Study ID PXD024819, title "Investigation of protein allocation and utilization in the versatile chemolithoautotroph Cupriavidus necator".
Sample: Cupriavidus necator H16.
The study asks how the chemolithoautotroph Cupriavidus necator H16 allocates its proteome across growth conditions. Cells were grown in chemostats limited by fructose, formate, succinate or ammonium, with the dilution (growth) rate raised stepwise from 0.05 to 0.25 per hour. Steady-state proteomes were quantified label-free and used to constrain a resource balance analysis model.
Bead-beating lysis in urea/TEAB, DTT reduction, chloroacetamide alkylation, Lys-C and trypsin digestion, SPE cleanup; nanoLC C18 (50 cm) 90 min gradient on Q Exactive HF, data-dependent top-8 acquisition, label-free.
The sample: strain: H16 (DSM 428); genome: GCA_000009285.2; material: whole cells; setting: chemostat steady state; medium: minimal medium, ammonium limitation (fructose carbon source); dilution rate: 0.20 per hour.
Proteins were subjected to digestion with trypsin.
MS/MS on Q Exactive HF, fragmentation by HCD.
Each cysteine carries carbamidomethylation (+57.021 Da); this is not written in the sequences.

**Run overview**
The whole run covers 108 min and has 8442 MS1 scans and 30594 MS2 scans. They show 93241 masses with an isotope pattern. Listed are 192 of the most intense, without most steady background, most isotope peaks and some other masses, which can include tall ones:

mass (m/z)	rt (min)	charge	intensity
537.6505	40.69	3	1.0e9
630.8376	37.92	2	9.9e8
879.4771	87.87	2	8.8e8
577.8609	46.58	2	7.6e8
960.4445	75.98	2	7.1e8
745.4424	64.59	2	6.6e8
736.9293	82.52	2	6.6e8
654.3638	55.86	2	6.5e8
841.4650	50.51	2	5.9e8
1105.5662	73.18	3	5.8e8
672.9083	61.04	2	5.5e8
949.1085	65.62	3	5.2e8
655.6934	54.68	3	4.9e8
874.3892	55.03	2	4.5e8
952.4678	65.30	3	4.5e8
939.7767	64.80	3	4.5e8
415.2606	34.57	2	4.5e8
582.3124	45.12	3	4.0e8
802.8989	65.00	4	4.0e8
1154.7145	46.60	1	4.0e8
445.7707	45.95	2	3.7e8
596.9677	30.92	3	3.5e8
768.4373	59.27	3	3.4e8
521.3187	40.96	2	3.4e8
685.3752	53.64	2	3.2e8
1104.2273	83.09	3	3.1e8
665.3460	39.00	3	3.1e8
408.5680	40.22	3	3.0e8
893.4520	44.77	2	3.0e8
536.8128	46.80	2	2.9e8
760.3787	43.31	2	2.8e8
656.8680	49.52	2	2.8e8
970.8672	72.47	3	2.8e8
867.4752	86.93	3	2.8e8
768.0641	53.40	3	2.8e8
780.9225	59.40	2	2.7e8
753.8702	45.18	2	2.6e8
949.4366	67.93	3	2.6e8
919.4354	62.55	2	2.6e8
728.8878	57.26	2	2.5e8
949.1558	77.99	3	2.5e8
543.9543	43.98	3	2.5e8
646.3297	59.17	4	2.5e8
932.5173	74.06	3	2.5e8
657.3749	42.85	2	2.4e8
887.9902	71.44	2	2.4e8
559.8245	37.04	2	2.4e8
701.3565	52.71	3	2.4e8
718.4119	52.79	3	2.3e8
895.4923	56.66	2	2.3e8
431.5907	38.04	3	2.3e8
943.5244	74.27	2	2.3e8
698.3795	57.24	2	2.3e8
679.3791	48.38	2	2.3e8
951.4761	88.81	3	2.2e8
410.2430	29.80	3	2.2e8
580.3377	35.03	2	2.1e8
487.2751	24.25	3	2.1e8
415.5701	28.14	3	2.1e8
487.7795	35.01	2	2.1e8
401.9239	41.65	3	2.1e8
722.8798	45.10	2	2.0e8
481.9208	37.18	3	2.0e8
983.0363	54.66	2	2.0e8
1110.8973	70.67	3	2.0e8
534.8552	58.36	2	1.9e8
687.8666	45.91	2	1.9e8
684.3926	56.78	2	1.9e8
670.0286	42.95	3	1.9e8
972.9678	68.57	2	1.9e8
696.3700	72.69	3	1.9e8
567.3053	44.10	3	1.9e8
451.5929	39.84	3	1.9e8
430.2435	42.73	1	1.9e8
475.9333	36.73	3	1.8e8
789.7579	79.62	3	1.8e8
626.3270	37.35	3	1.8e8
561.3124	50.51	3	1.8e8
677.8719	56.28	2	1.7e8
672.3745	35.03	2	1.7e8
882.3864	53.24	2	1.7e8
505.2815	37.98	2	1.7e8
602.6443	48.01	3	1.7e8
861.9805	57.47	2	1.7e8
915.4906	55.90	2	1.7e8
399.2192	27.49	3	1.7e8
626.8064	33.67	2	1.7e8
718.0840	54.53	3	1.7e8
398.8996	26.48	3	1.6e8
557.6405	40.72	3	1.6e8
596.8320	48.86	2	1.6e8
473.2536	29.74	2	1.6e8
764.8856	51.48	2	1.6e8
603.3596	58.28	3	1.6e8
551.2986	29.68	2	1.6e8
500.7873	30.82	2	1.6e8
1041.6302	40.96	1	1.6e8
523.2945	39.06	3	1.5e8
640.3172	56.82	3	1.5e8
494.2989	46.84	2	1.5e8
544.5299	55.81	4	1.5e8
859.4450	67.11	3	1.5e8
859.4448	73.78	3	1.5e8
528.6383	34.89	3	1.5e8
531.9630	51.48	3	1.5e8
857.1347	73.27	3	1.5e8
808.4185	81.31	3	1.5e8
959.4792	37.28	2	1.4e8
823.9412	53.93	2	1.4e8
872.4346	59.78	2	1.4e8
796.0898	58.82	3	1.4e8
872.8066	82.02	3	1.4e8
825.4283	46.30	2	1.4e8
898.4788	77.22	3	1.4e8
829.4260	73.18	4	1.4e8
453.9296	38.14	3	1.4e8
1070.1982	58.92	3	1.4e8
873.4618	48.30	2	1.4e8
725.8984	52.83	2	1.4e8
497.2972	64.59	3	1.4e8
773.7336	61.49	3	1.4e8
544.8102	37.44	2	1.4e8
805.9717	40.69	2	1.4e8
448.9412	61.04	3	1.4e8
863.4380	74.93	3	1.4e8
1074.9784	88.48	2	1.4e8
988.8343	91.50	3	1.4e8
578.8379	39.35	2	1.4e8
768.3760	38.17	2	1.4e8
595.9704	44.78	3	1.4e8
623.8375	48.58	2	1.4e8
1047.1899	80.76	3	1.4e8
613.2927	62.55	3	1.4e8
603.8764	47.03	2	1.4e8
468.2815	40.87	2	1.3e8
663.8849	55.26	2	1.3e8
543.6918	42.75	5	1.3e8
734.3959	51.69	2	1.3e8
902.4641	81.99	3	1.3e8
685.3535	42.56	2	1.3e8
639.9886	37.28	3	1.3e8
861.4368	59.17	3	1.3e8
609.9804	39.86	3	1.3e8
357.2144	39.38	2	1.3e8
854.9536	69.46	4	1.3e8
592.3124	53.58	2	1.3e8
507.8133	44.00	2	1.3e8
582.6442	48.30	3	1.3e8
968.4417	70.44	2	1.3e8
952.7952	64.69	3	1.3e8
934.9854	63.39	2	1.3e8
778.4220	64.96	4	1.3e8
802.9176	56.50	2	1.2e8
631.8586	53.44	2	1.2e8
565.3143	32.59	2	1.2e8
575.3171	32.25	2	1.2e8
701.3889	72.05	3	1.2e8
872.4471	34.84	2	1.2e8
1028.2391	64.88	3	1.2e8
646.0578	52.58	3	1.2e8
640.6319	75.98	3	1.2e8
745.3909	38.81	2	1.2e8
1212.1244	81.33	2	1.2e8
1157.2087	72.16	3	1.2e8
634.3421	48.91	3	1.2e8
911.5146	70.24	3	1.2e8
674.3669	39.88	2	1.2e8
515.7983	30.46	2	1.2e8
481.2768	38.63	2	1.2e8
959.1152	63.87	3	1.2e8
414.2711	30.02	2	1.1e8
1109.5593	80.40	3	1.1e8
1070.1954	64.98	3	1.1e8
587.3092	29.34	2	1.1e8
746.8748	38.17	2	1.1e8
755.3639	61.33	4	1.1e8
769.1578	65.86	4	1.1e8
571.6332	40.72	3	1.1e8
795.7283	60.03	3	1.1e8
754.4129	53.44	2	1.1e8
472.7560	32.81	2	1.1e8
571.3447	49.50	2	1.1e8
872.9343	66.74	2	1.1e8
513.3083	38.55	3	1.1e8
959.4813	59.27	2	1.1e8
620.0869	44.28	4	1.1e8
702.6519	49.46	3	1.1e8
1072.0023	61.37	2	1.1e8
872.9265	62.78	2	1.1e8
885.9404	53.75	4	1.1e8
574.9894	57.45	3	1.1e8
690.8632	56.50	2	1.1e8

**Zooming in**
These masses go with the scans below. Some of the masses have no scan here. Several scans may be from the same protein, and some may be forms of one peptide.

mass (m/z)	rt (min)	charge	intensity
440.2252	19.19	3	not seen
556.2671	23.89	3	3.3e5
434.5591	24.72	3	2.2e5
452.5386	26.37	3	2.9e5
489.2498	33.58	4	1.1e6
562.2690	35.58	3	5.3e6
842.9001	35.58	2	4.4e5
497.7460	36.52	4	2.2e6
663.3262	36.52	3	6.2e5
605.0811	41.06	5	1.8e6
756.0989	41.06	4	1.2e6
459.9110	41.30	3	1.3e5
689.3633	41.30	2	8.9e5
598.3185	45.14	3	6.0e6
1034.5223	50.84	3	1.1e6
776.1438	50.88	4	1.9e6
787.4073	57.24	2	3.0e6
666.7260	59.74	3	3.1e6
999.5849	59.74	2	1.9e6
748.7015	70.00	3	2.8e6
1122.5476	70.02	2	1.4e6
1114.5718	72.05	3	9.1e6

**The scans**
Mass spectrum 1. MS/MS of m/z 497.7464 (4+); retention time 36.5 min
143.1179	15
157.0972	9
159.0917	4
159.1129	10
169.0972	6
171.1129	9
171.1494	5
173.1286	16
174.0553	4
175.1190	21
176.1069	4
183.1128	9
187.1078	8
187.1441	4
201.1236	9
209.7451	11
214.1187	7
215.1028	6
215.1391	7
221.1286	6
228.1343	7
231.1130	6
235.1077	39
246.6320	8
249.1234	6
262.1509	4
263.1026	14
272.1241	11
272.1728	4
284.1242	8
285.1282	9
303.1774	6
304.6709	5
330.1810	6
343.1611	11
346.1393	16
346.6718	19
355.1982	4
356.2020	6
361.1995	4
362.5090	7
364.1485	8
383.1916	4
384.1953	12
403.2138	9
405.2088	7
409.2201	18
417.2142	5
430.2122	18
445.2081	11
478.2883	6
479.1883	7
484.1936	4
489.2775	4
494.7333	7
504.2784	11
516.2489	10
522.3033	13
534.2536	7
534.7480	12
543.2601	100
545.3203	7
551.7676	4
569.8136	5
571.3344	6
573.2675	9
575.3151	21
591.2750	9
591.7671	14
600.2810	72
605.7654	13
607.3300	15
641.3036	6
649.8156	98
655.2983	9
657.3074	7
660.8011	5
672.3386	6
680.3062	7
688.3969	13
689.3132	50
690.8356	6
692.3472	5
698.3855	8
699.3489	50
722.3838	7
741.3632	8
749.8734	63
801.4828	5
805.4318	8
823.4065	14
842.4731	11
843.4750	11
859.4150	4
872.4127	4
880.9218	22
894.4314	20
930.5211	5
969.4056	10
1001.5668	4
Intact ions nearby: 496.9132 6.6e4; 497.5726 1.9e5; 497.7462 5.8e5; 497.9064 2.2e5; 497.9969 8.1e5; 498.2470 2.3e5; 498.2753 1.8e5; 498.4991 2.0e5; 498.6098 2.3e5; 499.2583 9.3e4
Shortlist:
#1 AGVDFTVVNPEHDERFR, 99%
Source protein: Malic enzyme (NAD-binding) (maeA, Q0K6Z3)
Interpreted peaks: y8++ (543.2601), y10++ (649.8156), y9++ (600.2810), y12++ (749.8734), y11++ (699.3489), internal DF-CO (235.1077), y14++ (880.9218), y1 (175.1190), y6++ (430.2122), internal DFT-H2O (346.1393), internal TV-CO (173.1286), y4 (607.3300), y13++ (823.4065), y9-NH3++ (591.7671), internal DF (263.1026), y8-NH3++ (534.7480), internal GVD (272.1241), b4 (343.1611), b6-H2O (573.2675), internal TV (201.1236), b6 (591.2750), internal GV (157.0972), internal TV-H2O (183.1128), internal DFT (364.1485), internal VD-CO (187.1078), y12-NH3++ (741.3632), b3 (228.1343), internal PEHD (479.1883), internal VN (214.1187), y7++ (494.7333), y8+++ (362.5090), y8-H2O++ (534.2536), b7-H2O (672.3386), internal VD (215.1028), internal FT (249.1234), internal FT-H2O (231.1130), y3 (478.2883), internal FT-CO (221.1286), y11-NH3++ (690.8356), y10-NH3++ (641.3036), y6 (859.4150), y14-NH3++ (872.4127)

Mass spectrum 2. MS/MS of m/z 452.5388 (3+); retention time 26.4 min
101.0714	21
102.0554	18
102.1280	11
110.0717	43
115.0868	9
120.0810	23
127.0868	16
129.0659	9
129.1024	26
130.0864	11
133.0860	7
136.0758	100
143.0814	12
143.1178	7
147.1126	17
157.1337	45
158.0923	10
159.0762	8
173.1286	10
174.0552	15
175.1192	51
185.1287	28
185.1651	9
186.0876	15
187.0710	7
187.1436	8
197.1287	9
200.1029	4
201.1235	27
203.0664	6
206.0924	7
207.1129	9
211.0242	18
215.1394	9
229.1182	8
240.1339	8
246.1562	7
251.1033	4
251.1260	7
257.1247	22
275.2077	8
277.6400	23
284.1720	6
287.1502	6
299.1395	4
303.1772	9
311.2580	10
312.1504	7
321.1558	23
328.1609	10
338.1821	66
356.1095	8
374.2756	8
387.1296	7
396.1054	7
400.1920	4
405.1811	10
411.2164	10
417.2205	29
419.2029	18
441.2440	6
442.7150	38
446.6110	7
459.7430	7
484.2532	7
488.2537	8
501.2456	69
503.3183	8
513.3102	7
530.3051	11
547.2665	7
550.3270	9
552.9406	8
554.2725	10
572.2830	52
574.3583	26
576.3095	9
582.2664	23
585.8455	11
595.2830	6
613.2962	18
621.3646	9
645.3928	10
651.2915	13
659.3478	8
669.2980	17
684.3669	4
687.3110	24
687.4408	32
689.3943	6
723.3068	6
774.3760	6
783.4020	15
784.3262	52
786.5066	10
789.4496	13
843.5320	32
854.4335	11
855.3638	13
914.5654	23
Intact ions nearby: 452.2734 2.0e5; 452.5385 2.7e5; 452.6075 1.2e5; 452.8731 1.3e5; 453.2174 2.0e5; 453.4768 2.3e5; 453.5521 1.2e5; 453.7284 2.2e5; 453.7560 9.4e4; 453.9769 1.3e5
Shortlist:
#1 FRDYSDAYYR, 99%
Source protein: Malic enzyme (NAD-binding) (maeA, Q0K6Z3)
Interpreted peaks: Imm-Y (136.0758), y3 (501.2456), y2 (338.1821), y4 (572.2830), b6 (784.3262), y1 (175.1192), y5 (687.3110), y2-NH3 (321.1558), Imm-F (120.0810), b4 (582.2664), b3 (419.2029), b5 (669.2980), b7 (855.3638), b5-H2O (651.2915), y1-NH3 (158.0923), y4-H2O (554.2725), y3++ (251.1260), b2-NH3 (287.1502)
Looks chimeric with: IAAGQAGVIAEVKK (3+, m/z 452.27): y1 (147.1126), b2 (185.1287), y2 (275.2077), y3 (374.2756), b5 (441.2440), y4 (503.3183), y5 (574.3583), y6 (687.4408), y7 (786.5066), y8 (843.5320), y9 (914.5654)

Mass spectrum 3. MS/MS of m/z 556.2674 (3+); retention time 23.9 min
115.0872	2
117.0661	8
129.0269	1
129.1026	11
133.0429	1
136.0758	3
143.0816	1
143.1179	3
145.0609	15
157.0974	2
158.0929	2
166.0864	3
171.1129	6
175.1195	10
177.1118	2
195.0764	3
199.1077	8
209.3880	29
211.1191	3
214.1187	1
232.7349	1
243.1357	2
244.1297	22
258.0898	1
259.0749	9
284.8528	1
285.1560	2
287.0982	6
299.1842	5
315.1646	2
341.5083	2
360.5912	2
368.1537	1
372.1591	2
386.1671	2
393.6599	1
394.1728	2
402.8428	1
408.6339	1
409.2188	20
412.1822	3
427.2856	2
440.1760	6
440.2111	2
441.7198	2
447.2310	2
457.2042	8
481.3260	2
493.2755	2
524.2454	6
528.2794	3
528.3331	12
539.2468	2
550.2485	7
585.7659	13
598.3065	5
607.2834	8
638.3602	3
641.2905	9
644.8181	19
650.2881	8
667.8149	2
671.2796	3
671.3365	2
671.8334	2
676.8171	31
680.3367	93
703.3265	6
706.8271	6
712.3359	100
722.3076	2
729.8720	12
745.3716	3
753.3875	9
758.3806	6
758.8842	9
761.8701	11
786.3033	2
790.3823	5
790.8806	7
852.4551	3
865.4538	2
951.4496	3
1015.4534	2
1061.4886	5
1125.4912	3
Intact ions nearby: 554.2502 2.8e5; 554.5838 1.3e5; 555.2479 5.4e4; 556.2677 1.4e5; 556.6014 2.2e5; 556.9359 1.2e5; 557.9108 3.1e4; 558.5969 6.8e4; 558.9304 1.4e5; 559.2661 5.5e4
Shortlist:
#1 SGVAARPIEDM(ox)DAYR, 99%
Source protein: Malic enzyme (NAD-binding) (maeA, Q0K6Z3)
Interpreted peaks: y12++ (712.3359), y12-CH4SO++ (680.3367), y11++ (676.8171), b3 (244.1297), y3 (409.2188), y11-CH4SO++ (644.8181), b2 (145.0609), y13-CH4SO++ (729.8720), y13++ (761.8701), y1 (175.1195), y10++ (641.2905), y14-CH4SO++ iso1 (758.8842), a2 (117.0661), y5-CH4SO (607.2834), y14++ iso1 (790.8806), y4 (524.2454), y14-CH4SO++ (758.3806), y12-H2O++ (703.3265), y14++ (790.3823), y9-CH4SO (1061.4886), internal AAR (299.1842), Imm-Y (136.0758), y9 (1125.4912), y5 (671.2796), y6-CH4SO (722.3076), b4 (315.1646), y11-H2O++ (667.8149), y1-NH3 (158.0929), y6 (786.3033), y6++ (393.6599)

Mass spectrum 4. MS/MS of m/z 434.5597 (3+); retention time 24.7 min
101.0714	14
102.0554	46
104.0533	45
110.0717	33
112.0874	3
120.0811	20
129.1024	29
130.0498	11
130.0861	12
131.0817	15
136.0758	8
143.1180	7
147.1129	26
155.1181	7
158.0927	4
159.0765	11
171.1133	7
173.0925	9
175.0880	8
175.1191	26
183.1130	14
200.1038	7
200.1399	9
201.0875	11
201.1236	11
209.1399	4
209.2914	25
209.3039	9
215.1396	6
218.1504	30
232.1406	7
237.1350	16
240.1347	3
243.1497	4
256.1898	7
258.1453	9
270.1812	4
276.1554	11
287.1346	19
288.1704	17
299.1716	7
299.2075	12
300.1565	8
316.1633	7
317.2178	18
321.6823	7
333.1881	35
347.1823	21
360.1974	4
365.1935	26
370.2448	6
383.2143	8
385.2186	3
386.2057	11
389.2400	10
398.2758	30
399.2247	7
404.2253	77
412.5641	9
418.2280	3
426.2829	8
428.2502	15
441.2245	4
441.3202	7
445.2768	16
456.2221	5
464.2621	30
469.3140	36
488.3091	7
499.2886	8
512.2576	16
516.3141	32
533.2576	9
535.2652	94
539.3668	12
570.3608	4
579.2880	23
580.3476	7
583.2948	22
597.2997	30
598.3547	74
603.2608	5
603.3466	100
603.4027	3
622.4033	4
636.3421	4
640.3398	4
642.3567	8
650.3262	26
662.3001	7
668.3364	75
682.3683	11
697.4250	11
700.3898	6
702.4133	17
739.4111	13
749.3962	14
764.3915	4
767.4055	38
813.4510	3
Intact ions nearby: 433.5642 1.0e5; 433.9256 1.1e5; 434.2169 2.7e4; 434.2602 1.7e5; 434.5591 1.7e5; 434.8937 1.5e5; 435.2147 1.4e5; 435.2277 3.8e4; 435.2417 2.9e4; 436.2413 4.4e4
Shortlist:
#1 EVRPDAVMATGR, 99%
Source protein: Malic enzyme (NAD-binding) (maeA, Q0K6Z3)
Interpreted peaks: y5 (535.2652), y4 (404.2253), b6 (668.3364), a1 (102.0554), Imm-M (104.0533), b7 (767.4055), y3 (333.1881), b5 (597.2997), b4-H2O (464.2621), b6-H2O (650.3262), y1 (175.1191), b5-H2O (579.2880), b7-H2O (749.3962), a7 (739.4111), a2 (201.1236), y2 (232.1406), y3-NH3 (316.1633), a6 (640.3398), y1-NH3 (158.0927), Imm-R-NH3 (112.0874), b3 (385.2186)
Looks chimeric with: HVQVAEM(ox)VIEK (3+, m/z 433.56): y1 (147.1129), b2 (237.1350), y2 (276.1554), b3 (365.1935), y3 (389.2400), y4 (488.3091), y6 (764.3915)

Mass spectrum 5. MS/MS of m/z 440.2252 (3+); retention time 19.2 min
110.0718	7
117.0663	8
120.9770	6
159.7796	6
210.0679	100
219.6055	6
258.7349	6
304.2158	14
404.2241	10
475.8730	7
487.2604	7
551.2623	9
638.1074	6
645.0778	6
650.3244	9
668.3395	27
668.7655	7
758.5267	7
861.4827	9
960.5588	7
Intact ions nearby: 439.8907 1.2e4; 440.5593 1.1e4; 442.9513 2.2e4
Shortlist:
#1 EVRPDAVM(ox)ATGR at M+1, 85%
#2 something unlisted, 15%
Source protein: Malic enzyme (NAD-binding) (maeA, Q0K6Z3)
Interpreted peaks: b6 (668.3395), y4 (404.2241), y6 (650.3244), y5 (551.2623), y5-CH4SO (487.2604)

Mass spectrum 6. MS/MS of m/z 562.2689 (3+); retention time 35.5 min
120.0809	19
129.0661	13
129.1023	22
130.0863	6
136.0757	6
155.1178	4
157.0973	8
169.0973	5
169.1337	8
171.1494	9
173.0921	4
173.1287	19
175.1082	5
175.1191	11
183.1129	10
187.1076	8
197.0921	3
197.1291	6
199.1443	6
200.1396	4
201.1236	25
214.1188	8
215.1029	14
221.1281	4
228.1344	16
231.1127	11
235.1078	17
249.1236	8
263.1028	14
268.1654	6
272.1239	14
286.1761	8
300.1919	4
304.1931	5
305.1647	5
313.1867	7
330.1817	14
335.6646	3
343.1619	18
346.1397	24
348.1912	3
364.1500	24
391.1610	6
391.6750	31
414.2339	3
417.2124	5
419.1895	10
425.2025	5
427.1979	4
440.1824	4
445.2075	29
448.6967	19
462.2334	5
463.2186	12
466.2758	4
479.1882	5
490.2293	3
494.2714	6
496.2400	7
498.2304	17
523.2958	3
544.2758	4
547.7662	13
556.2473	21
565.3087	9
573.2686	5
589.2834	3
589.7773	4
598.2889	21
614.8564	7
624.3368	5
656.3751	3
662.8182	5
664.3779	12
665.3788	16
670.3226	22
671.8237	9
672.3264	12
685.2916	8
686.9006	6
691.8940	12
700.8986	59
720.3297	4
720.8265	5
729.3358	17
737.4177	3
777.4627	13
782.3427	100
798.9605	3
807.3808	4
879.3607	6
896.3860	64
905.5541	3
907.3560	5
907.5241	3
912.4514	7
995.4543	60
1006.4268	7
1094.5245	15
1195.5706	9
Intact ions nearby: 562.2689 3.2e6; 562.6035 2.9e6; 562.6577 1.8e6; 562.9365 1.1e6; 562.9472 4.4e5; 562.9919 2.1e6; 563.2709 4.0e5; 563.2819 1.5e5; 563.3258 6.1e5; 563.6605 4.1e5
Compared with scan 1, the neutral mass is about 303.17 Da lighter. Shared peaks include scan 1's b3, b4 and y1. Moved by the same mass, divided by the ion's charge: that scan's y6 to 556.2473 (y4 here), y8++ to 391.6750 (y6++ here), y9++ to 448.6967 (y7++ here), y10++ to 498.2304 (y8++ here), y11++ to 547.7662 (y9++ here).
Shortlist:
#1 AGVDFTVVNPEHDER, 99%
Source protein: Malic enzyme (NAD-binding) (maeA, Q0K6Z3)
Interpreted peaks: y6 (782.3427), y7 (896.3860), y8 (995.4543), y6++ (391.6750), internal TV (201.1236), internal DFT (364.1500), internal DFT-H2O (346.1397), internal GV-CO (129.1023), y10++ (598.2889), y4 (556.2473), y7++ (448.6967), internal TV-CO (173.1287), Imm-F (120.0809), b4 (343.1619), internal DF-CO (235.1078), y12++ (729.3358), y8++ (498.2304), b3 (228.1344), y9 (1094.5245), internal DF (263.1028), internal GVD (272.1239), internal VD (215.1029), internal FTV-H2O (330.1817), b2 (129.0661), y9++ (547.7662), internal VDFT (463.2186), y11++ iso1 (672.3264), y1 (175.1191), internal FT-H2O (231.1127), internal TV-H2O (183.1129), y3 (419.1895), y11++ (671.8237), internal VV-CO (171.1494), y10 (1195.5706), internal VN (214.1188), internal FT (249.1236), internal VD-CO (187.1076), y5 (685.2916), internal GV (157.0973), internal VVN (313.1867), y7-NH3 (879.3607), internal VV (199.1443), y11-H2O++ (662.8182), y12-NH3++ (720.8265), internal PEHD (479.1882), b6-H2O (573.2686), a5 (462.2334), y12-H2O++ (720.3297), y10-NH3++ (589.7773), y7-NH3++ (440.1824), internal TVV (300.1919), internal FT-CO (221.1281), a3 (200.1396), y14++ (807.3808), internal TVVN (414.2339), b5 (490.2293), internal FTV (348.1912), y10-H2O++ (589.2834)
Looks chimeric with: ATLAHAVLKPPTEAPVA (3+, m/z 562.66): b2 (173.0921), b3 (286.1761), b5 (494.2714), b6 (565.3087), b7 (664.3779), b8 (777.4627), b9 (905.5541)

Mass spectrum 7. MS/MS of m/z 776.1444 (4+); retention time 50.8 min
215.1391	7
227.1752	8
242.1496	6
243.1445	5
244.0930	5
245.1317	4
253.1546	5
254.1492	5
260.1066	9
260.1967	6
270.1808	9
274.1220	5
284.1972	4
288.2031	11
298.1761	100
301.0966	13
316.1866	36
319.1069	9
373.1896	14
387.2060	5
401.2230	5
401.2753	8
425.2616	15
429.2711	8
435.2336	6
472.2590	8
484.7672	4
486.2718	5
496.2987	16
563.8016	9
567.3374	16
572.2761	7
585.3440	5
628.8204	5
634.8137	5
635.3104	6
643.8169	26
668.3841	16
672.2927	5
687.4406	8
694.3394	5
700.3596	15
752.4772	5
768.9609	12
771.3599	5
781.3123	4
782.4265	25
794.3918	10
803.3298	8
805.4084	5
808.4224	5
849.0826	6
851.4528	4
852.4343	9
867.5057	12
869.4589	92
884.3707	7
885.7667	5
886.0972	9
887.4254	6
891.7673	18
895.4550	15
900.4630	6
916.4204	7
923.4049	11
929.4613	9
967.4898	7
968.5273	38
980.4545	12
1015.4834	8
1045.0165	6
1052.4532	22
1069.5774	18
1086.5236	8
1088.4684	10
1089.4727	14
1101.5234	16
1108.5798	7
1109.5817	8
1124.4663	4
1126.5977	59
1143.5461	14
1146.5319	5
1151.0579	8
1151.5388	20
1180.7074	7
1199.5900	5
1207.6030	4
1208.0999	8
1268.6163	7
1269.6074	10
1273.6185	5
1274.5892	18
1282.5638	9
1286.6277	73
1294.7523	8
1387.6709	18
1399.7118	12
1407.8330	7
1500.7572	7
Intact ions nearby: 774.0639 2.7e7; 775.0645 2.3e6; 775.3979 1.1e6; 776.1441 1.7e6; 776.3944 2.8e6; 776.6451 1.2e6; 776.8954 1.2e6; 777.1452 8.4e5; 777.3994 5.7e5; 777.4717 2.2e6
Shortlist:
#1 TTLIGAMLVNKGEADGMICGTVSNTAAHLR, 99%
Source protein: Malic enzyme (NAD-binding) (maeA, Q0K6Z3)
Interpreted peaks: b3-H2O (298.1761), y8 (869.4589), y12 (1286.6277), y11 (1126.5977), y9 (968.5273), b3 (316.1866), y12++ (643.8169), y7 (782.4265), y10 (1069.5774), y26+++ (891.7673), y6 (668.3841), y21++ (1101.5234), y4 (496.2987), y5 (567.3374), y3 (425.2616), y13++ (700.3596), internal IGAM (373.1896), internal CGT-H2O (301.0966), y19++ (980.4545), y13 (1399.7118), y2 (288.2031), y15++ (794.3918), y12-NH3 (1269.6074), y8-NH3 (852.4343), y27+++ (929.4613), y11++ (563.8016), internal GAM (260.1066), internal CGT (319.1069), y22++ (1151.0579), y11-H2O iso1 (1109.5817), y23++ iso1 (1208.0999), a4 (401.2753), internal LI (227.1752), b4 (429.2711), y29++ (1500.7572), y11-H2O (1108.5798), y12-H2O (1268.6163), internal TL (215.1391), y24+++ (849.0826), internal IGA (242.1496), y8++ (435.2336), y17++ (887.4254), y12-NH3++ (635.3104), internal IC (274.1220), y23+++ (805.4084), y12-H2O++ (634.8137), internal ADG (244.0930), internal NK (243.1445), y23++ (1207.6030), y8-H2O (851.4528), internal LIG (284.1972), internal ML (245.1317), y9++ (484.7672)

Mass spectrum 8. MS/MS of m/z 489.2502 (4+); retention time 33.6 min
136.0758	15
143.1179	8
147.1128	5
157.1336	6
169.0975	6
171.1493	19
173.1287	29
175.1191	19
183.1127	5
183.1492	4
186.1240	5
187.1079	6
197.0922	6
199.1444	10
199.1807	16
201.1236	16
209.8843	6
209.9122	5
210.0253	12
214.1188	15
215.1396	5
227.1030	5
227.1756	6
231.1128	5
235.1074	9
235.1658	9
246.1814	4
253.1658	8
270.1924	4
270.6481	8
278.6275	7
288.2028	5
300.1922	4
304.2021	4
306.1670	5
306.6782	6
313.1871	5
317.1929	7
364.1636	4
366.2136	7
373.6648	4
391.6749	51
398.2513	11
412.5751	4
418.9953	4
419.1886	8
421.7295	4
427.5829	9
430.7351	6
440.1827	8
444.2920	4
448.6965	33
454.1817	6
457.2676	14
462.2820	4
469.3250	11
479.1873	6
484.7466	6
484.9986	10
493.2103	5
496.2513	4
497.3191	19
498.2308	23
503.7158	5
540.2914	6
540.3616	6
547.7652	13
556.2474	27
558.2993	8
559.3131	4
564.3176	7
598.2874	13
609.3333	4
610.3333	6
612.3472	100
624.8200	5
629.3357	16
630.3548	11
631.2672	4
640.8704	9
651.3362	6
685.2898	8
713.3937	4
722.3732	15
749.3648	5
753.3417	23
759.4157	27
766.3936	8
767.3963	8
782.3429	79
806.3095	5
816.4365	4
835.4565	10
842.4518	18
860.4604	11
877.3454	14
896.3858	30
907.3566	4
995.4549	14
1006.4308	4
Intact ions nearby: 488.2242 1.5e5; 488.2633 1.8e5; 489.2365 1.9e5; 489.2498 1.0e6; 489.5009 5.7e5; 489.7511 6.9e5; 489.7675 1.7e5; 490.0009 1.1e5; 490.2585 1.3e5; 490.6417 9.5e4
Compared with scan 6, this peptide measures about 269.19 Da heavier. Shared peaks include scan 6's y6, y6++, y7, y7++, y8, y8++, y9++ and y10++. Shifted by that mass: that scan's b2 to 398.2513 (b4 here), b3 to 497.3191 (b5 here), b4 to 612.3472 (b6 here), b5 to 759.4157 (b7 here).
Shortlist:
#1 LRAGVDFTVVNPEHDER, 99%
Source protein: Malic enzyme (NAD-binding) (maeA, Q0K6Z3)
Interpreted peaks: b6 (612.3472), y6 (782.3429), y6++ (391.6749), y7++ (448.6965), y7 (896.3858), internal TV-CO (173.1287), y4 (556.2474), b7 (759.4157), y8++ (498.2308), b5 (497.3191), y1 (175.1191), internal VV-CO (171.1493), b8-H2O (842.4518), internal TV (201.1236), internal VN (214.1188), y8 (995.4549), y10++ (598.2874), y9++ (547.7652), b4 (398.2513), a5 (469.3250), b8 (860.4604), internal VV (199.1444), parent-NH3++++ (484.9986), y3 (419.1886), y5 (685.2898), y7-NH3++ (440.1827), b2-NH3 (253.1658), y4++ (278.6275), b8++ (430.7351), internal PEHD (479.1873), parent-H2O++++ (484.7466), b6++ (306.6782), internal VVN (313.1871), internal PE (227.1030), internal VN-CO (186.1240), internal TV-H2O (183.1127), internal TVV (300.1922), b8-H2O++ (421.7295), internal PEH (364.1636), b2 (270.1924)

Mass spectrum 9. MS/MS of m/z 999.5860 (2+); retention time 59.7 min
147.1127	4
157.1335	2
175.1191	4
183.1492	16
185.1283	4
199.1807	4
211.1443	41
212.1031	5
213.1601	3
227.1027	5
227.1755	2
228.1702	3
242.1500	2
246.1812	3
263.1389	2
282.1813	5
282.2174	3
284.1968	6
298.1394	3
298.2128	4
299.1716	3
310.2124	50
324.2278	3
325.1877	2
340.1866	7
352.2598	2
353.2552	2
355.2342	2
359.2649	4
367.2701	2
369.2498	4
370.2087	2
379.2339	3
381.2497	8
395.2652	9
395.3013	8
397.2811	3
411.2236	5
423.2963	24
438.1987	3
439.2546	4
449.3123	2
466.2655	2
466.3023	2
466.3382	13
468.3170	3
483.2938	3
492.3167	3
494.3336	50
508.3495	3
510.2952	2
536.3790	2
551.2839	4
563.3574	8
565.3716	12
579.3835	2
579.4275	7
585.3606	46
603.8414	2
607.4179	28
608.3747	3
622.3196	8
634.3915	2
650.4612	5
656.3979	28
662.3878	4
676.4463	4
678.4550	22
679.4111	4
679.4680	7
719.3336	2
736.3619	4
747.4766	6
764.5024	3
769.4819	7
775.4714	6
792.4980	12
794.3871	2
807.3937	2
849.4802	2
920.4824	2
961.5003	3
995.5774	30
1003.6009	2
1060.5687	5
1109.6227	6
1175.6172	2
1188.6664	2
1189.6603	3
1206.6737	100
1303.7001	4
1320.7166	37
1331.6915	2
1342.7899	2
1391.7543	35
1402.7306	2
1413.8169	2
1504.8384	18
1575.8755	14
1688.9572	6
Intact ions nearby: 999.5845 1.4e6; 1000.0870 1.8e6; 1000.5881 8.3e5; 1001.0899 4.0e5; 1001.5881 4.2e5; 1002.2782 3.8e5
Shortlist:
#1 PLVLALANPNPEIAPELVK, 99%
Source protein: Malic enzyme (NAD-binding) (maeA, Q0K6Z3)
Interpreted peaks: y11 (1206.6737), b5 (494.3336), b3 (310.2124), y5 (585.3606), b2 (211.1443), y12 (1320.7166), y13 (1391.7543), y9 (995.5774), y6 (656.3979), b6 (607.4179), b4 (423.2963), b7 (678.4550), y14 (1504.8384), a2 (183.1492), y15 (1575.8755), a5 (466.3382), b8 (792.4980), a4 (395.3013), internal PNPEIA (622.3196), y7 (769.4819), internal PEI (340.1866), y16 (1688.9572), y10 (1109.6227), b8-NH3 (775.4714), internal VLA (284.1968), internal IAP (282.1813), internal PE (227.1027), internal PEIA (411.2236), internal NP (212.1031), a7 (650.4612), y3 (359.2649), internal PNPEI (551.2839), y12-NH3 (1303.7001), y1 (147.1127), internal LAL (298.2128), internal LALA (369.2498), internal LA (185.1283), internal PELV (439.2546), internal PNPE (438.1987), y2 (246.1812), internal LVLA (397.2811), y2-H2O (228.1702), y11-H2O iso1 (1189.6603), a8 (764.5024), a3 (282.2174), internal LV (213.1601), internal LAN (299.1716), internal APE (298.1394), b10 (1003.6009), b14 (1413.8169), y11-H2O (1188.6664), internal ALAN (370.2087), y11++ (603.8414), internal LA-CO (157.1335)

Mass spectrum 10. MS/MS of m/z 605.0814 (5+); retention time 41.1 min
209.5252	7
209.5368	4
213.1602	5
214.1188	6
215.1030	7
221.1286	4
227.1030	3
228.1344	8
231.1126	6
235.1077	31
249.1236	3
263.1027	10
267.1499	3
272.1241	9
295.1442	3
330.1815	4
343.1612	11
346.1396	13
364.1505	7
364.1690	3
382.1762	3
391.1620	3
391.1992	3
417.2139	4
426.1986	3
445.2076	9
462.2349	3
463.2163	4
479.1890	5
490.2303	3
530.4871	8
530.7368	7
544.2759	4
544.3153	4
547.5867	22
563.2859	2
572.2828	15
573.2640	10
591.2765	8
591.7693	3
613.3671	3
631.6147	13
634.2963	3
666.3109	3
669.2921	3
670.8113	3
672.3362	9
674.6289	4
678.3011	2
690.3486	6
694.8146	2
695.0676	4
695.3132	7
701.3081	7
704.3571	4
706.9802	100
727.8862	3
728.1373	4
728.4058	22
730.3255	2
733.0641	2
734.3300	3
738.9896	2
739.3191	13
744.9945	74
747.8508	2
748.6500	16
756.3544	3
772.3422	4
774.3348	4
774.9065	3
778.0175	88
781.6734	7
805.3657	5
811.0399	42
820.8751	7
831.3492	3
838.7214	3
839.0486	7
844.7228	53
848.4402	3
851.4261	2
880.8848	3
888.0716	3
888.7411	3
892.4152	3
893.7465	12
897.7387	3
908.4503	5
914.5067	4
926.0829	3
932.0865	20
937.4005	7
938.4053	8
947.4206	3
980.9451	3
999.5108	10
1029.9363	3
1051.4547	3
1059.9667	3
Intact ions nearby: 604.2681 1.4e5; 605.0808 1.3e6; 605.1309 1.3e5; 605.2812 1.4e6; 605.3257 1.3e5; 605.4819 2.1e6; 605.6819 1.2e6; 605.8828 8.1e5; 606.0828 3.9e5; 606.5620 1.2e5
Relative to scan 1, this peptide measures about 1033.41 Da heavier. The peaks in common include that scan's b3, b4 and b6. Shifted by that mass, divided by the ion's charge: that scan's y8++ to 1059.9667 (y16++ here), y8+++ to 706.9802 (y16+++ here).
Shortlist:
#1 AGVDFTVVNPEHDERFRDYSDAYYR, 99%
Source protein: Malic enzyme (NAD-binding) (maeA, Q0K6Z3)
Interpreted peaks: y16+++ (706.9802), y18+++ (778.0175), y17+++ (744.9945), y20+++ (844.7228), y19+++ (811.0399), internal AY (235.1077), y12+++ (547.5867), y22+++ (932.0865), y4 (572.2828), y14+++ (631.6147), internal DFT-H2O (346.1396), y21+++ (893.7465), b4 (343.1612), internal DF (263.1027), b6-H2O (573.2640), internal GVD (272.1241), b7-H2O (672.3362), y14-NH3++ (938.4053), b6 (591.2765), b3 (228.1344), y12++ (820.8751), internal VD (215.1030), internal DFT (364.1505), y7 (937.4005), internal FT-H2O (231.1126), internal VN (214.1188), b7 (690.3486), internal PEHD (479.1890), internal FT-CO (221.1286), y15+++ (674.6289), internal VDFT (463.2163), y6 (774.3348), y16++ (1059.9667), y16-NH3++ (1051.4547), internal FT (249.1236), internal PE (227.1030), y11++ (756.3544), a5 (462.2349), b5 (490.2303), a6 (563.2859), y10++ (678.3011)

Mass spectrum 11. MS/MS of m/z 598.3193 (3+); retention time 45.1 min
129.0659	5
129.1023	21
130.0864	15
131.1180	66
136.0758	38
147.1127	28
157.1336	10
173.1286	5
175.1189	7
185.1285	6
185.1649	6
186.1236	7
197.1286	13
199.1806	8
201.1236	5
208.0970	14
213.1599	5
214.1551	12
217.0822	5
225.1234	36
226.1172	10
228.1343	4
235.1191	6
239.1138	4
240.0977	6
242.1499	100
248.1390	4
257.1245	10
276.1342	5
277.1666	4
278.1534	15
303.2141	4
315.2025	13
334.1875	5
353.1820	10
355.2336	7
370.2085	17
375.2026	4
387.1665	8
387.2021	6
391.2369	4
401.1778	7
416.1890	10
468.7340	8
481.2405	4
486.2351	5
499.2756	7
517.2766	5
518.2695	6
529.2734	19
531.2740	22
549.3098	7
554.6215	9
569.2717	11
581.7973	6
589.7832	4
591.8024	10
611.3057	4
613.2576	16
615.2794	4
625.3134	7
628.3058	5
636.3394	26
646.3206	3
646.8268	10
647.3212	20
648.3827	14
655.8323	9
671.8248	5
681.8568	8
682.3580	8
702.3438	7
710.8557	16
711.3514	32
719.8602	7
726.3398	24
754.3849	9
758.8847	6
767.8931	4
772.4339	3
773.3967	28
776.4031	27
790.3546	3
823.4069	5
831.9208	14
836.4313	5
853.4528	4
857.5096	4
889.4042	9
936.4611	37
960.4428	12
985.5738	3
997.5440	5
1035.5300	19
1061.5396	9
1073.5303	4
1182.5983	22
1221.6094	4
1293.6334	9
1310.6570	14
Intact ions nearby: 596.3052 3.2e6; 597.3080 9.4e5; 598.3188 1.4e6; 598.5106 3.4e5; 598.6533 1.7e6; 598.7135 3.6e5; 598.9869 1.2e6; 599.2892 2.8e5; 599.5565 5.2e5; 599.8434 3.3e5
Shortlist:
#1 LQLQQFVYHSGTLMK, 99%
Source protein: Malic enzyme (NAD-binding) (maeA, Q0K6Z3)
Interpreted peaks: b2 (242.1499), Imm-Y (136.0758), y8 (936.4611), b2-NH3 (225.1234), y12-NH3++ (711.3514), y1 (147.1127), y7 (773.3967), y13++ (776.4031), y6 (636.3394), y10 (1182.5983), y1-H2O (129.1023), y11-NH3++ (647.3212), y9 (1035.5300), internal QLQ (370.2085), y12-H2O++ (710.8557), y1-NH3 (130.0864), y2 (278.1534), y14-NH3++ (831.9208), y11 (1310.6570), a2 (214.1551), y11-H2O++ (646.8268), internal QQ (257.1245), y10++ (591.8024), y11++ (655.8323), y11-NH3 (1293.6334), y8++ (468.7340), y12++ (719.8602), b3 (355.2336), y5 (549.3098), y7++ (387.2021), y9++ (518.2695), internal QF (276.1342), internal LQQF (517.2766), y3 (391.2369), y13-NH3++ (767.8931), internal QFV (375.2026), internal QF-CO (248.1390)

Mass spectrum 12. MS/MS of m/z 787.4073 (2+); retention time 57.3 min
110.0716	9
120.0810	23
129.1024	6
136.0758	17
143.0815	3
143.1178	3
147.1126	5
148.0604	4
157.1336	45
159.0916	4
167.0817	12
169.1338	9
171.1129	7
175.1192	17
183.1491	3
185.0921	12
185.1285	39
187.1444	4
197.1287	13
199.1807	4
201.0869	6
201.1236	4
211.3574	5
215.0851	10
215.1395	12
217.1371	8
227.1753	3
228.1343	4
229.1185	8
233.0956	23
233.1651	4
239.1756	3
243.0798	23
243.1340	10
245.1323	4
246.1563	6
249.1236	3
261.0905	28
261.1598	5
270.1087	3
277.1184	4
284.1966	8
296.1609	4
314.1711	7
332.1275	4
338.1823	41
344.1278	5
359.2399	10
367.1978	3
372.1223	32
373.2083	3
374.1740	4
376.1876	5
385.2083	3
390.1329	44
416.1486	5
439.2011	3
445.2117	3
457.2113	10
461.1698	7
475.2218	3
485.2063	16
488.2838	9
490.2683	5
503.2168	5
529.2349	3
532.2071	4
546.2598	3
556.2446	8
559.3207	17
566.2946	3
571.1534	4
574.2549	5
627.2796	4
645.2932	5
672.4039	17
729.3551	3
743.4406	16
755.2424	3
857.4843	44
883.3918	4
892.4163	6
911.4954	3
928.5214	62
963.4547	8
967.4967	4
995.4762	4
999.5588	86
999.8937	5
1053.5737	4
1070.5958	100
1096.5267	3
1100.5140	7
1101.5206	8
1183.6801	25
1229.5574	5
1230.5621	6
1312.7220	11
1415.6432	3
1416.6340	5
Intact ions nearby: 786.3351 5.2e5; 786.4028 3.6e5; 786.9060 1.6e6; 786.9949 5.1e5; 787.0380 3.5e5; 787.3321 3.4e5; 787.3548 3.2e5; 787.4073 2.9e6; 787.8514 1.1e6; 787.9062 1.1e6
Shortlist:
#1 EMEIAAANALAELAR at M+1, 99%
Source protein: Malic enzyme (NAD-binding) (maeA, Q0K6Z3)
Interpreted peaks: y11 (1070.5958), y10 (999.5588), y9 (928.5214), internal IA-CO (157.1336), y8 (857.4843), b3 (390.1329), internal IA (185.1285), b3-H2O (372.1223), b2 (261.0905), y12 (1183.6801), a2 (233.0956), b2-H2O (243.0798), y5 (559.3207), y6 (672.4039), y1 (175.1192), y7 (743.4406), b4-H2O (485.2063), internal EI-CO (215.1395), y13 (1312.7220), internal EI (243.1340), y3 (359.2399), y4 (488.2838), b5-H2O (556.2446), internal EIA (314.1711), y2 (246.1563), internal AE (201.0869), b6 (645.2932), b5 (574.2549), b4 (503.2168), y11-NH3 (1053.5737), internal MEI (374.1740), internal EIA-H2O (296.1609), b6-H2O (627.2796), b9-H2O (883.3918), internal EIAA (385.2083), internal MEIA (445.2117), a4 (475.2218), internal AA (143.0815), a5 (546.2598), y9-NH3 (911.4954)

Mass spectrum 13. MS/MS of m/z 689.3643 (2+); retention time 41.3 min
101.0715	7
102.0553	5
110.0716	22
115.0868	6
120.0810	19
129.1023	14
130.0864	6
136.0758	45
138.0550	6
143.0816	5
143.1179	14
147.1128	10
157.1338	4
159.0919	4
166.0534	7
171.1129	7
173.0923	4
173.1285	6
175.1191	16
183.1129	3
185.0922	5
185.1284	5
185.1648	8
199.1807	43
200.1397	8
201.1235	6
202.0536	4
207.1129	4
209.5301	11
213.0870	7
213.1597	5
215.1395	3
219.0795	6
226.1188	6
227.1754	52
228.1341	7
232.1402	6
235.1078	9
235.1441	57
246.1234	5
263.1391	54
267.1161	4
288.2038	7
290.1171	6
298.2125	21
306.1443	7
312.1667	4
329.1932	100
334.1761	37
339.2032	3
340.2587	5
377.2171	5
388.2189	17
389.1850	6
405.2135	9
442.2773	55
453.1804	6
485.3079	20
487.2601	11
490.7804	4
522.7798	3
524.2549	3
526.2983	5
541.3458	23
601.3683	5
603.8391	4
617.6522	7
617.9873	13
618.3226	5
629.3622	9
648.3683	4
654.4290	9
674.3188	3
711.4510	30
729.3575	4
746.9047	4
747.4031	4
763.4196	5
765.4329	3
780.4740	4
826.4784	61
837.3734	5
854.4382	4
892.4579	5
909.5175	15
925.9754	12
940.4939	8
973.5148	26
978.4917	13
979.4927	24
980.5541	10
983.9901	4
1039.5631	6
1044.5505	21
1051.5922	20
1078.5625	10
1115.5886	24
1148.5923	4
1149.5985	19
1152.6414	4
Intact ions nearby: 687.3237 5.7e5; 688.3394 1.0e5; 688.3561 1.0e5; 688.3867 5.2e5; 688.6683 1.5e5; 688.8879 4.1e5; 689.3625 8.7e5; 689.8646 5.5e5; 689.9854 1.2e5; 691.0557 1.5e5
Shortlist:
#1 VYAAM(ox)N(deam)GLVLPGR, 99%
Source protein: Malic enzyme (NAD-binding) (maeA, Q0K6Z3)
Interpreted peaks: y3 (329.1932), y8 (826.4784), a2 (235.1441), y4 (442.2773), b2 (263.1391), Imm-Y (136.0758), b3 (334.1761), y7 (711.4510), y9 (973.5148), y11 (1115.5886), y5 (541.3458), y10 (1044.5505), y11-CH4SO (1051.5922), y1 (175.1191), y9-CH4SO (909.5175), internal GL-CO (143.1179), y9++ (487.2601), y10-CH4SO (980.5541), internal YA (235.1078), b4 (405.2135), y6 (654.4290), internal LV-CO (185.1648), internal YAA (306.1443), internal GL (171.1129), internal AAM(ox) (290.1171), internal YAAM(ox) (453.1804), y2 (232.1402), internal AA-CO (115.0868), internal AM(ox) (219.0795), internal AA (143.0816), a4 (377.2171), b8 (837.3734), internal LV (213.1597), internal YA-CO (207.1129), y10-CH4SO++ (490.7804), y3-NH3 (312.1667), y10++ (522.7798)

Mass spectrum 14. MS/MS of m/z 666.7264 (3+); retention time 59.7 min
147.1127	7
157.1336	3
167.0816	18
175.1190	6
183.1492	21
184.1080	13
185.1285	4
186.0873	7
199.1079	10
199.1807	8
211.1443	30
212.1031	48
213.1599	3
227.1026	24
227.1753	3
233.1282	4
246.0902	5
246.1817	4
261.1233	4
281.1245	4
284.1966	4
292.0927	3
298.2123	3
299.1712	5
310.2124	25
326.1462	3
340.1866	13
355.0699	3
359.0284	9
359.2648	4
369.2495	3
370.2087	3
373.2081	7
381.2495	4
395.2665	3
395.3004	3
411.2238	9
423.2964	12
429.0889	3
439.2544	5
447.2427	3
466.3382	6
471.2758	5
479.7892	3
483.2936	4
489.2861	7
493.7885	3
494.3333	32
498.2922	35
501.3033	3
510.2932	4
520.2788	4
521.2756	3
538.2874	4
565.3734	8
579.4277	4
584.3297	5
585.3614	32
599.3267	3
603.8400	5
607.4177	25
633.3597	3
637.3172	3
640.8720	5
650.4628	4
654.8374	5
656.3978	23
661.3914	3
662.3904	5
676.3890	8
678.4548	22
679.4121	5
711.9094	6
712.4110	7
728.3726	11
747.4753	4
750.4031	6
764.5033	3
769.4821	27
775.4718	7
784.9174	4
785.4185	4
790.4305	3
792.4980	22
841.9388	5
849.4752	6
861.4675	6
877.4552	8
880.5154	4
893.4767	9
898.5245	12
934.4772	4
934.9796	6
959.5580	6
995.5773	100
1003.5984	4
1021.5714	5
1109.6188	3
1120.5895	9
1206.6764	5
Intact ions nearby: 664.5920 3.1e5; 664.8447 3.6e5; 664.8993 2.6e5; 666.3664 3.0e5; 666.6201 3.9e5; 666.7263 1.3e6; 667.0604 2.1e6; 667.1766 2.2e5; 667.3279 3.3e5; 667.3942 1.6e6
The same neutral mass as scan 9, in a different charge state and at about the same time. Recurring here: scan 9's y3, y5, y6, y7, y9, y10, y11 and y11++.
Shortlist:
#1 PLVLALANPNPEIAPELVK, 99%
Source protein: Malic enzyme (NAD-binding) (maeA, Q0K6Z3)
Interpreted peaks: y9 (995.5773), internal NP (212.1031), y9++ (498.2922), y5 (585.3614), b5 (494.3333), b2 (211.1443), y7 (769.4821), b6 (607.4177), b3 (310.2124), internal PE (227.1026), y6 (656.3978), b8 (792.4980), b7 (678.4548), a2 (183.1492), internal PEI (340.1866), internal NP-CO (184.1080), y8 (898.5245), b4 (423.2964), internal PE-CO (199.1079), internal PEIA (411.2238), b8-NH3 (775.4718), y1 (147.1127), internal AN (186.0873), y9-H2O++ (489.2861), a5 (466.3382), y11 (1206.6764), internal PELV (439.2544), internal LAN (299.1712), y11++ (603.8400), y3 (359.2648), internal LA (185.1285), y8-H2O (880.5154), a7 (650.4628), y2 (246.1817), internal VLA (284.1966), b10 (1003.5984), y10 (1109.6188), internal ALAN (370.2087), internal LALA (369.2495), internal PEIAPE (637.3172), a4 (395.3004), a8 (764.5033), internal LV (213.1599), internal LAL (298.2123), internal NPN (326.1462), internal LA-CO (157.1336)

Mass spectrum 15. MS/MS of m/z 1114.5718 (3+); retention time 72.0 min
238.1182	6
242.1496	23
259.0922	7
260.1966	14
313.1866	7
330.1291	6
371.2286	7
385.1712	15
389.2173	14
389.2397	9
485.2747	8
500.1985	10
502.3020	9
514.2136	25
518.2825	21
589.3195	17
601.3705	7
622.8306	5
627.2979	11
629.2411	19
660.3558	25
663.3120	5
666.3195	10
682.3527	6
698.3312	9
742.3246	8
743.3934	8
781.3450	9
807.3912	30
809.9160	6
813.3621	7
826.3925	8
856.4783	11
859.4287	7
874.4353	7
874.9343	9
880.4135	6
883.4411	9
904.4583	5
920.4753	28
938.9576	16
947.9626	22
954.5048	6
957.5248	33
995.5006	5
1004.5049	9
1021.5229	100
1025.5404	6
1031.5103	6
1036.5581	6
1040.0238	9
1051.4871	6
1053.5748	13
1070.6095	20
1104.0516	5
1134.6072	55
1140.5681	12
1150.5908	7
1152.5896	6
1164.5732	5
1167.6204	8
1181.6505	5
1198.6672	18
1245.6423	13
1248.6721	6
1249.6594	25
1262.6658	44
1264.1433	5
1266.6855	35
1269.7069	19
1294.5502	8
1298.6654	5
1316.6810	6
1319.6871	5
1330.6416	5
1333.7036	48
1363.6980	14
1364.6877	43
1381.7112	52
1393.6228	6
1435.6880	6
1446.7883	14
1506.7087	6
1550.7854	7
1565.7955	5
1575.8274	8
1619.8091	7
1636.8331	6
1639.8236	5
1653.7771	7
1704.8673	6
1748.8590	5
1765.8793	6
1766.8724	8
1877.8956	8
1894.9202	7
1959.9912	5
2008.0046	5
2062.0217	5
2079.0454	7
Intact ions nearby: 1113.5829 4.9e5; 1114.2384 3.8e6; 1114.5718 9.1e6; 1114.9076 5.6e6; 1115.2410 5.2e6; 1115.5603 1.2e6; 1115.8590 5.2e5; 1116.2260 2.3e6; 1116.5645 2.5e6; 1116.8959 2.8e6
Shortlist:
#1 QIFLVDTHVNVDPSAEELAQITLM(ox)AAEELK at M+1, 99%
Source protein: Malic enzyme (NAD-binding) (maeA, Q0K6Z3)
Interpreted peaks: y9 (1021.5229), y10 (1134.6072), b12 (1381.7112), y12 (1333.7036), y11 (1262.6658), b12-NH3 (1364.6877), b11 (1266.6855), y9-CH4SO (957.5248), y7 (807.3912), y8 (920.4753), internal PSAEE (514.2136), b11-NH3 (1249.6594), y6 (660.3558), b2 (242.1496), b17++ (947.9626), y4 (518.2825), y10-CH4SO (1070.6095), y12-CH4SO (1269.7069), y11-CH4SO (1198.6672), y5 (589.3195), b17-H2O++ (938.9576), internal PSAE (385.1712), b3 (389.2173), y2 (260.1966), b12-H2O (1363.6980), y13 (1446.7883), b9 (1053.5748), y11-NH3 (1245.6423), y8-CH4SO (856.4783), internal PSAEEL (627.2979), b4 (502.3020), b18++ (1004.5049), b16-NH3++ (874.9343), b16++ (883.4411), b19++ (1040.0238), y3 (389.2397), y7-CH4SO (743.3934), y14 (1575.8274), b10 (1167.6204), b4-NH3 (485.2747), b17-NH3 (1877.8956), b16 iso1 (1766.8724), b19 (2079.0454), b16-H2O++ (874.4353), y3-H2O (371.2286), b10-NH3 (1150.5908), internal EE (259.0922), internal VNV (313.1866), b5 (601.3705), b17 (1894.9202), b15-NH3 (1619.8091), b11-H2O (1248.6721), b15 (1636.8331), b19-NH3++ (1031.5103), internal AEE (330.1291), b15-H2O++ (809.9160), b12-H2O++ (682.3527), y12-NH3 (1316.6810), b8 (954.5048), y15 (1704.8673), b16 (1765.8793), b19-NH3 (2062.0217), b18-H2O++ (995.5006), b18 (2008.0046), y11-H2O++ (622.8306), y18 (1959.9912), b14 (1565.7955), b16-NH3 (1748.8590), b20++ (1104.0516)

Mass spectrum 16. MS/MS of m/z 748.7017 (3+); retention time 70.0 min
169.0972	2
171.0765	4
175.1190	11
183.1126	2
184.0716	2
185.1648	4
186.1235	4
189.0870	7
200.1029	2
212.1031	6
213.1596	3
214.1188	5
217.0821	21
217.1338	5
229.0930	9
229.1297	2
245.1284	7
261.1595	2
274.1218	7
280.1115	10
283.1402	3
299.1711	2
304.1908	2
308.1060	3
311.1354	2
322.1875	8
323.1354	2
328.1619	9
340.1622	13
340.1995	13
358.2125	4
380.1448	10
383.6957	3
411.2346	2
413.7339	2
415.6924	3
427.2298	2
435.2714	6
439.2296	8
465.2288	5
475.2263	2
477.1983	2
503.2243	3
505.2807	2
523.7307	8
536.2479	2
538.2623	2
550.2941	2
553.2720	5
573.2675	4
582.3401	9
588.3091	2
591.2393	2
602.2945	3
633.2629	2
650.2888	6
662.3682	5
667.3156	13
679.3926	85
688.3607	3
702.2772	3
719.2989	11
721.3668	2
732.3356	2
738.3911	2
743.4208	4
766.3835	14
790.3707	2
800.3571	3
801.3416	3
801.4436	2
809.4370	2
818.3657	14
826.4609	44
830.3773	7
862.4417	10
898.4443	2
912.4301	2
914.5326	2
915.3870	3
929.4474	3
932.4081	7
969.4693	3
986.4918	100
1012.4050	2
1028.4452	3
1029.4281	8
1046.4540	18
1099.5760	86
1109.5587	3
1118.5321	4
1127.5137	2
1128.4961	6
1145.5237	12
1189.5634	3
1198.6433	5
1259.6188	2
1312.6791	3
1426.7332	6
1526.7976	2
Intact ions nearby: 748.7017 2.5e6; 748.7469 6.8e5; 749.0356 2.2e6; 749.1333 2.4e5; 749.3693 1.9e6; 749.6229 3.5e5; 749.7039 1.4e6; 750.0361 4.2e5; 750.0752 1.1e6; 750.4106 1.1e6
Shortlist:
#1 TDYPNQVNNVLCFPFIFR, 99%
Source protein: Malic enzyme (NAD-binding) (maeA, Q0K6Z3)
Interpreted peaks: y7 (986.4918), y8 (1099.5760), y5 (679.3926), y6 (826.4609), b2 (217.0821), b9 (1046.4540), b7 (818.3657), internal PNQ (340.1622), internal PNQVNN (667.3156), y5++ (340.1995), b10 (1145.5237), b6 (719.2989), y1 (175.1190), internal CF-CO (280.1115), b3 (380.1448), y4 (582.3401), internal NN (229.0930), internal VNN (328.1619), internal PNQV (439.2296), b9-NH3 (1029.4281), y2 (322.1875), a2 (189.0870), internal LC (274.1218), b8 (932.4081), internal FP (245.1284), internal PN (212.1031), b10-NH3 (1128.4961), y11 (1426.7332), y3 (435.2714), internal PNQVN (553.2720), internal FP-CO (217.1338), y9 (1198.6433), internal VN (214.1188), y5-NH3 (662.3682), internal PFI (358.2125), internal VL-CO (185.1648), internal VN-CO (186.1235), y10 (1312.6791), b7-NH3 (801.3416), y7-NH3 (969.4693), internal CF (308.1060), b8-NH3 (915.3870), b6-NH3 (702.2772), b7-H2O (800.3571), internal VL (213.1596), internal YPNQ (503.2243), b9-H2O (1028.4452), y6++ (413.7339), b10-H2O (1127.5137), b5 (591.2393), b4 (477.1983), y8++ (550.2941), a7 (790.3707), internal VNNV (427.2298), y6-NH3 (809.4370), internal FPFI (505.2807), internal FI (261.1595)

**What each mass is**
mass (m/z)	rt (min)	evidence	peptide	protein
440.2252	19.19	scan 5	EVRPDAVM(ox)ATGR at M+1	maeA
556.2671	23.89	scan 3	SGVAARPIEDM(ox)DAYR	maeA
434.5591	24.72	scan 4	EVRPDAVMATGR	maeA
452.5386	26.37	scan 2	FRDYSDAYYR	maeA
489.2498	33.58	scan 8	LRAGVDFTVVNPEHDER	maeA
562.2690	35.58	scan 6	AGVDFTVVNPEHDER	maeA
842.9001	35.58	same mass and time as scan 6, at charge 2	AGVDFTVVNPEHDER	maeA
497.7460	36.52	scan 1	AGVDFTVVNPEHDERFR	maeA
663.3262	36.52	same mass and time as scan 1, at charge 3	AGVDFTVVNPEHDERFR	maeA
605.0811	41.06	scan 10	AGVDFTVVNPEHDERFRDYSDAYYR	maeA
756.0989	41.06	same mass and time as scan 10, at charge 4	AGVDFTVVNPEHDERFRDYSDAYYR	maeA
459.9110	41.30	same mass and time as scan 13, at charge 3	VYAAM(ox)N(deam)GLVLPGR	maeA
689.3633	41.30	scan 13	VYAAM(ox)N(deam)GLVLPGR	maeA
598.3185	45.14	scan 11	LQLQQFVYHSGTLMK	maeA
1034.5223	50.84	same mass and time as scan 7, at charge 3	TTLIGAMLVNKGEADGMICGTVSNTAAHLR	maeA
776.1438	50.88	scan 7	TTLIGAMLVNKGEADGMICGTVSNTAAHLR	maeA
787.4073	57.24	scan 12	EMEIAAANALAELAR at M+1	maeA
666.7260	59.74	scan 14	PLVLALANPNPEIAPELVK	maeA
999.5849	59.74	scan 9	PLVLALANPNPEIAPELVK	maeA
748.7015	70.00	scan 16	TDYPNQVNNVLCFPFIFR	maeA
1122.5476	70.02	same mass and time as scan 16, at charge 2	TDYPNQVNNVLCFPFIFR	maeA
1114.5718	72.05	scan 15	QIFLVDTHVNVDPSAEELAQITLM(ox)AAEELK at M+1	maeA

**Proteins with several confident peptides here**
- Scans 1, 2, 3, 4, 5, 6, 7, 8, 9, 10, 11, 12, 13, 14, 15 and 16: 14 peptides of Malic enzyme (NAD-binding) (maeA, Q0K6Z3). These scans cover residues 296-344, 357-371, 418-447, 508-534, 554-583 and 595-637 of its 774 residues.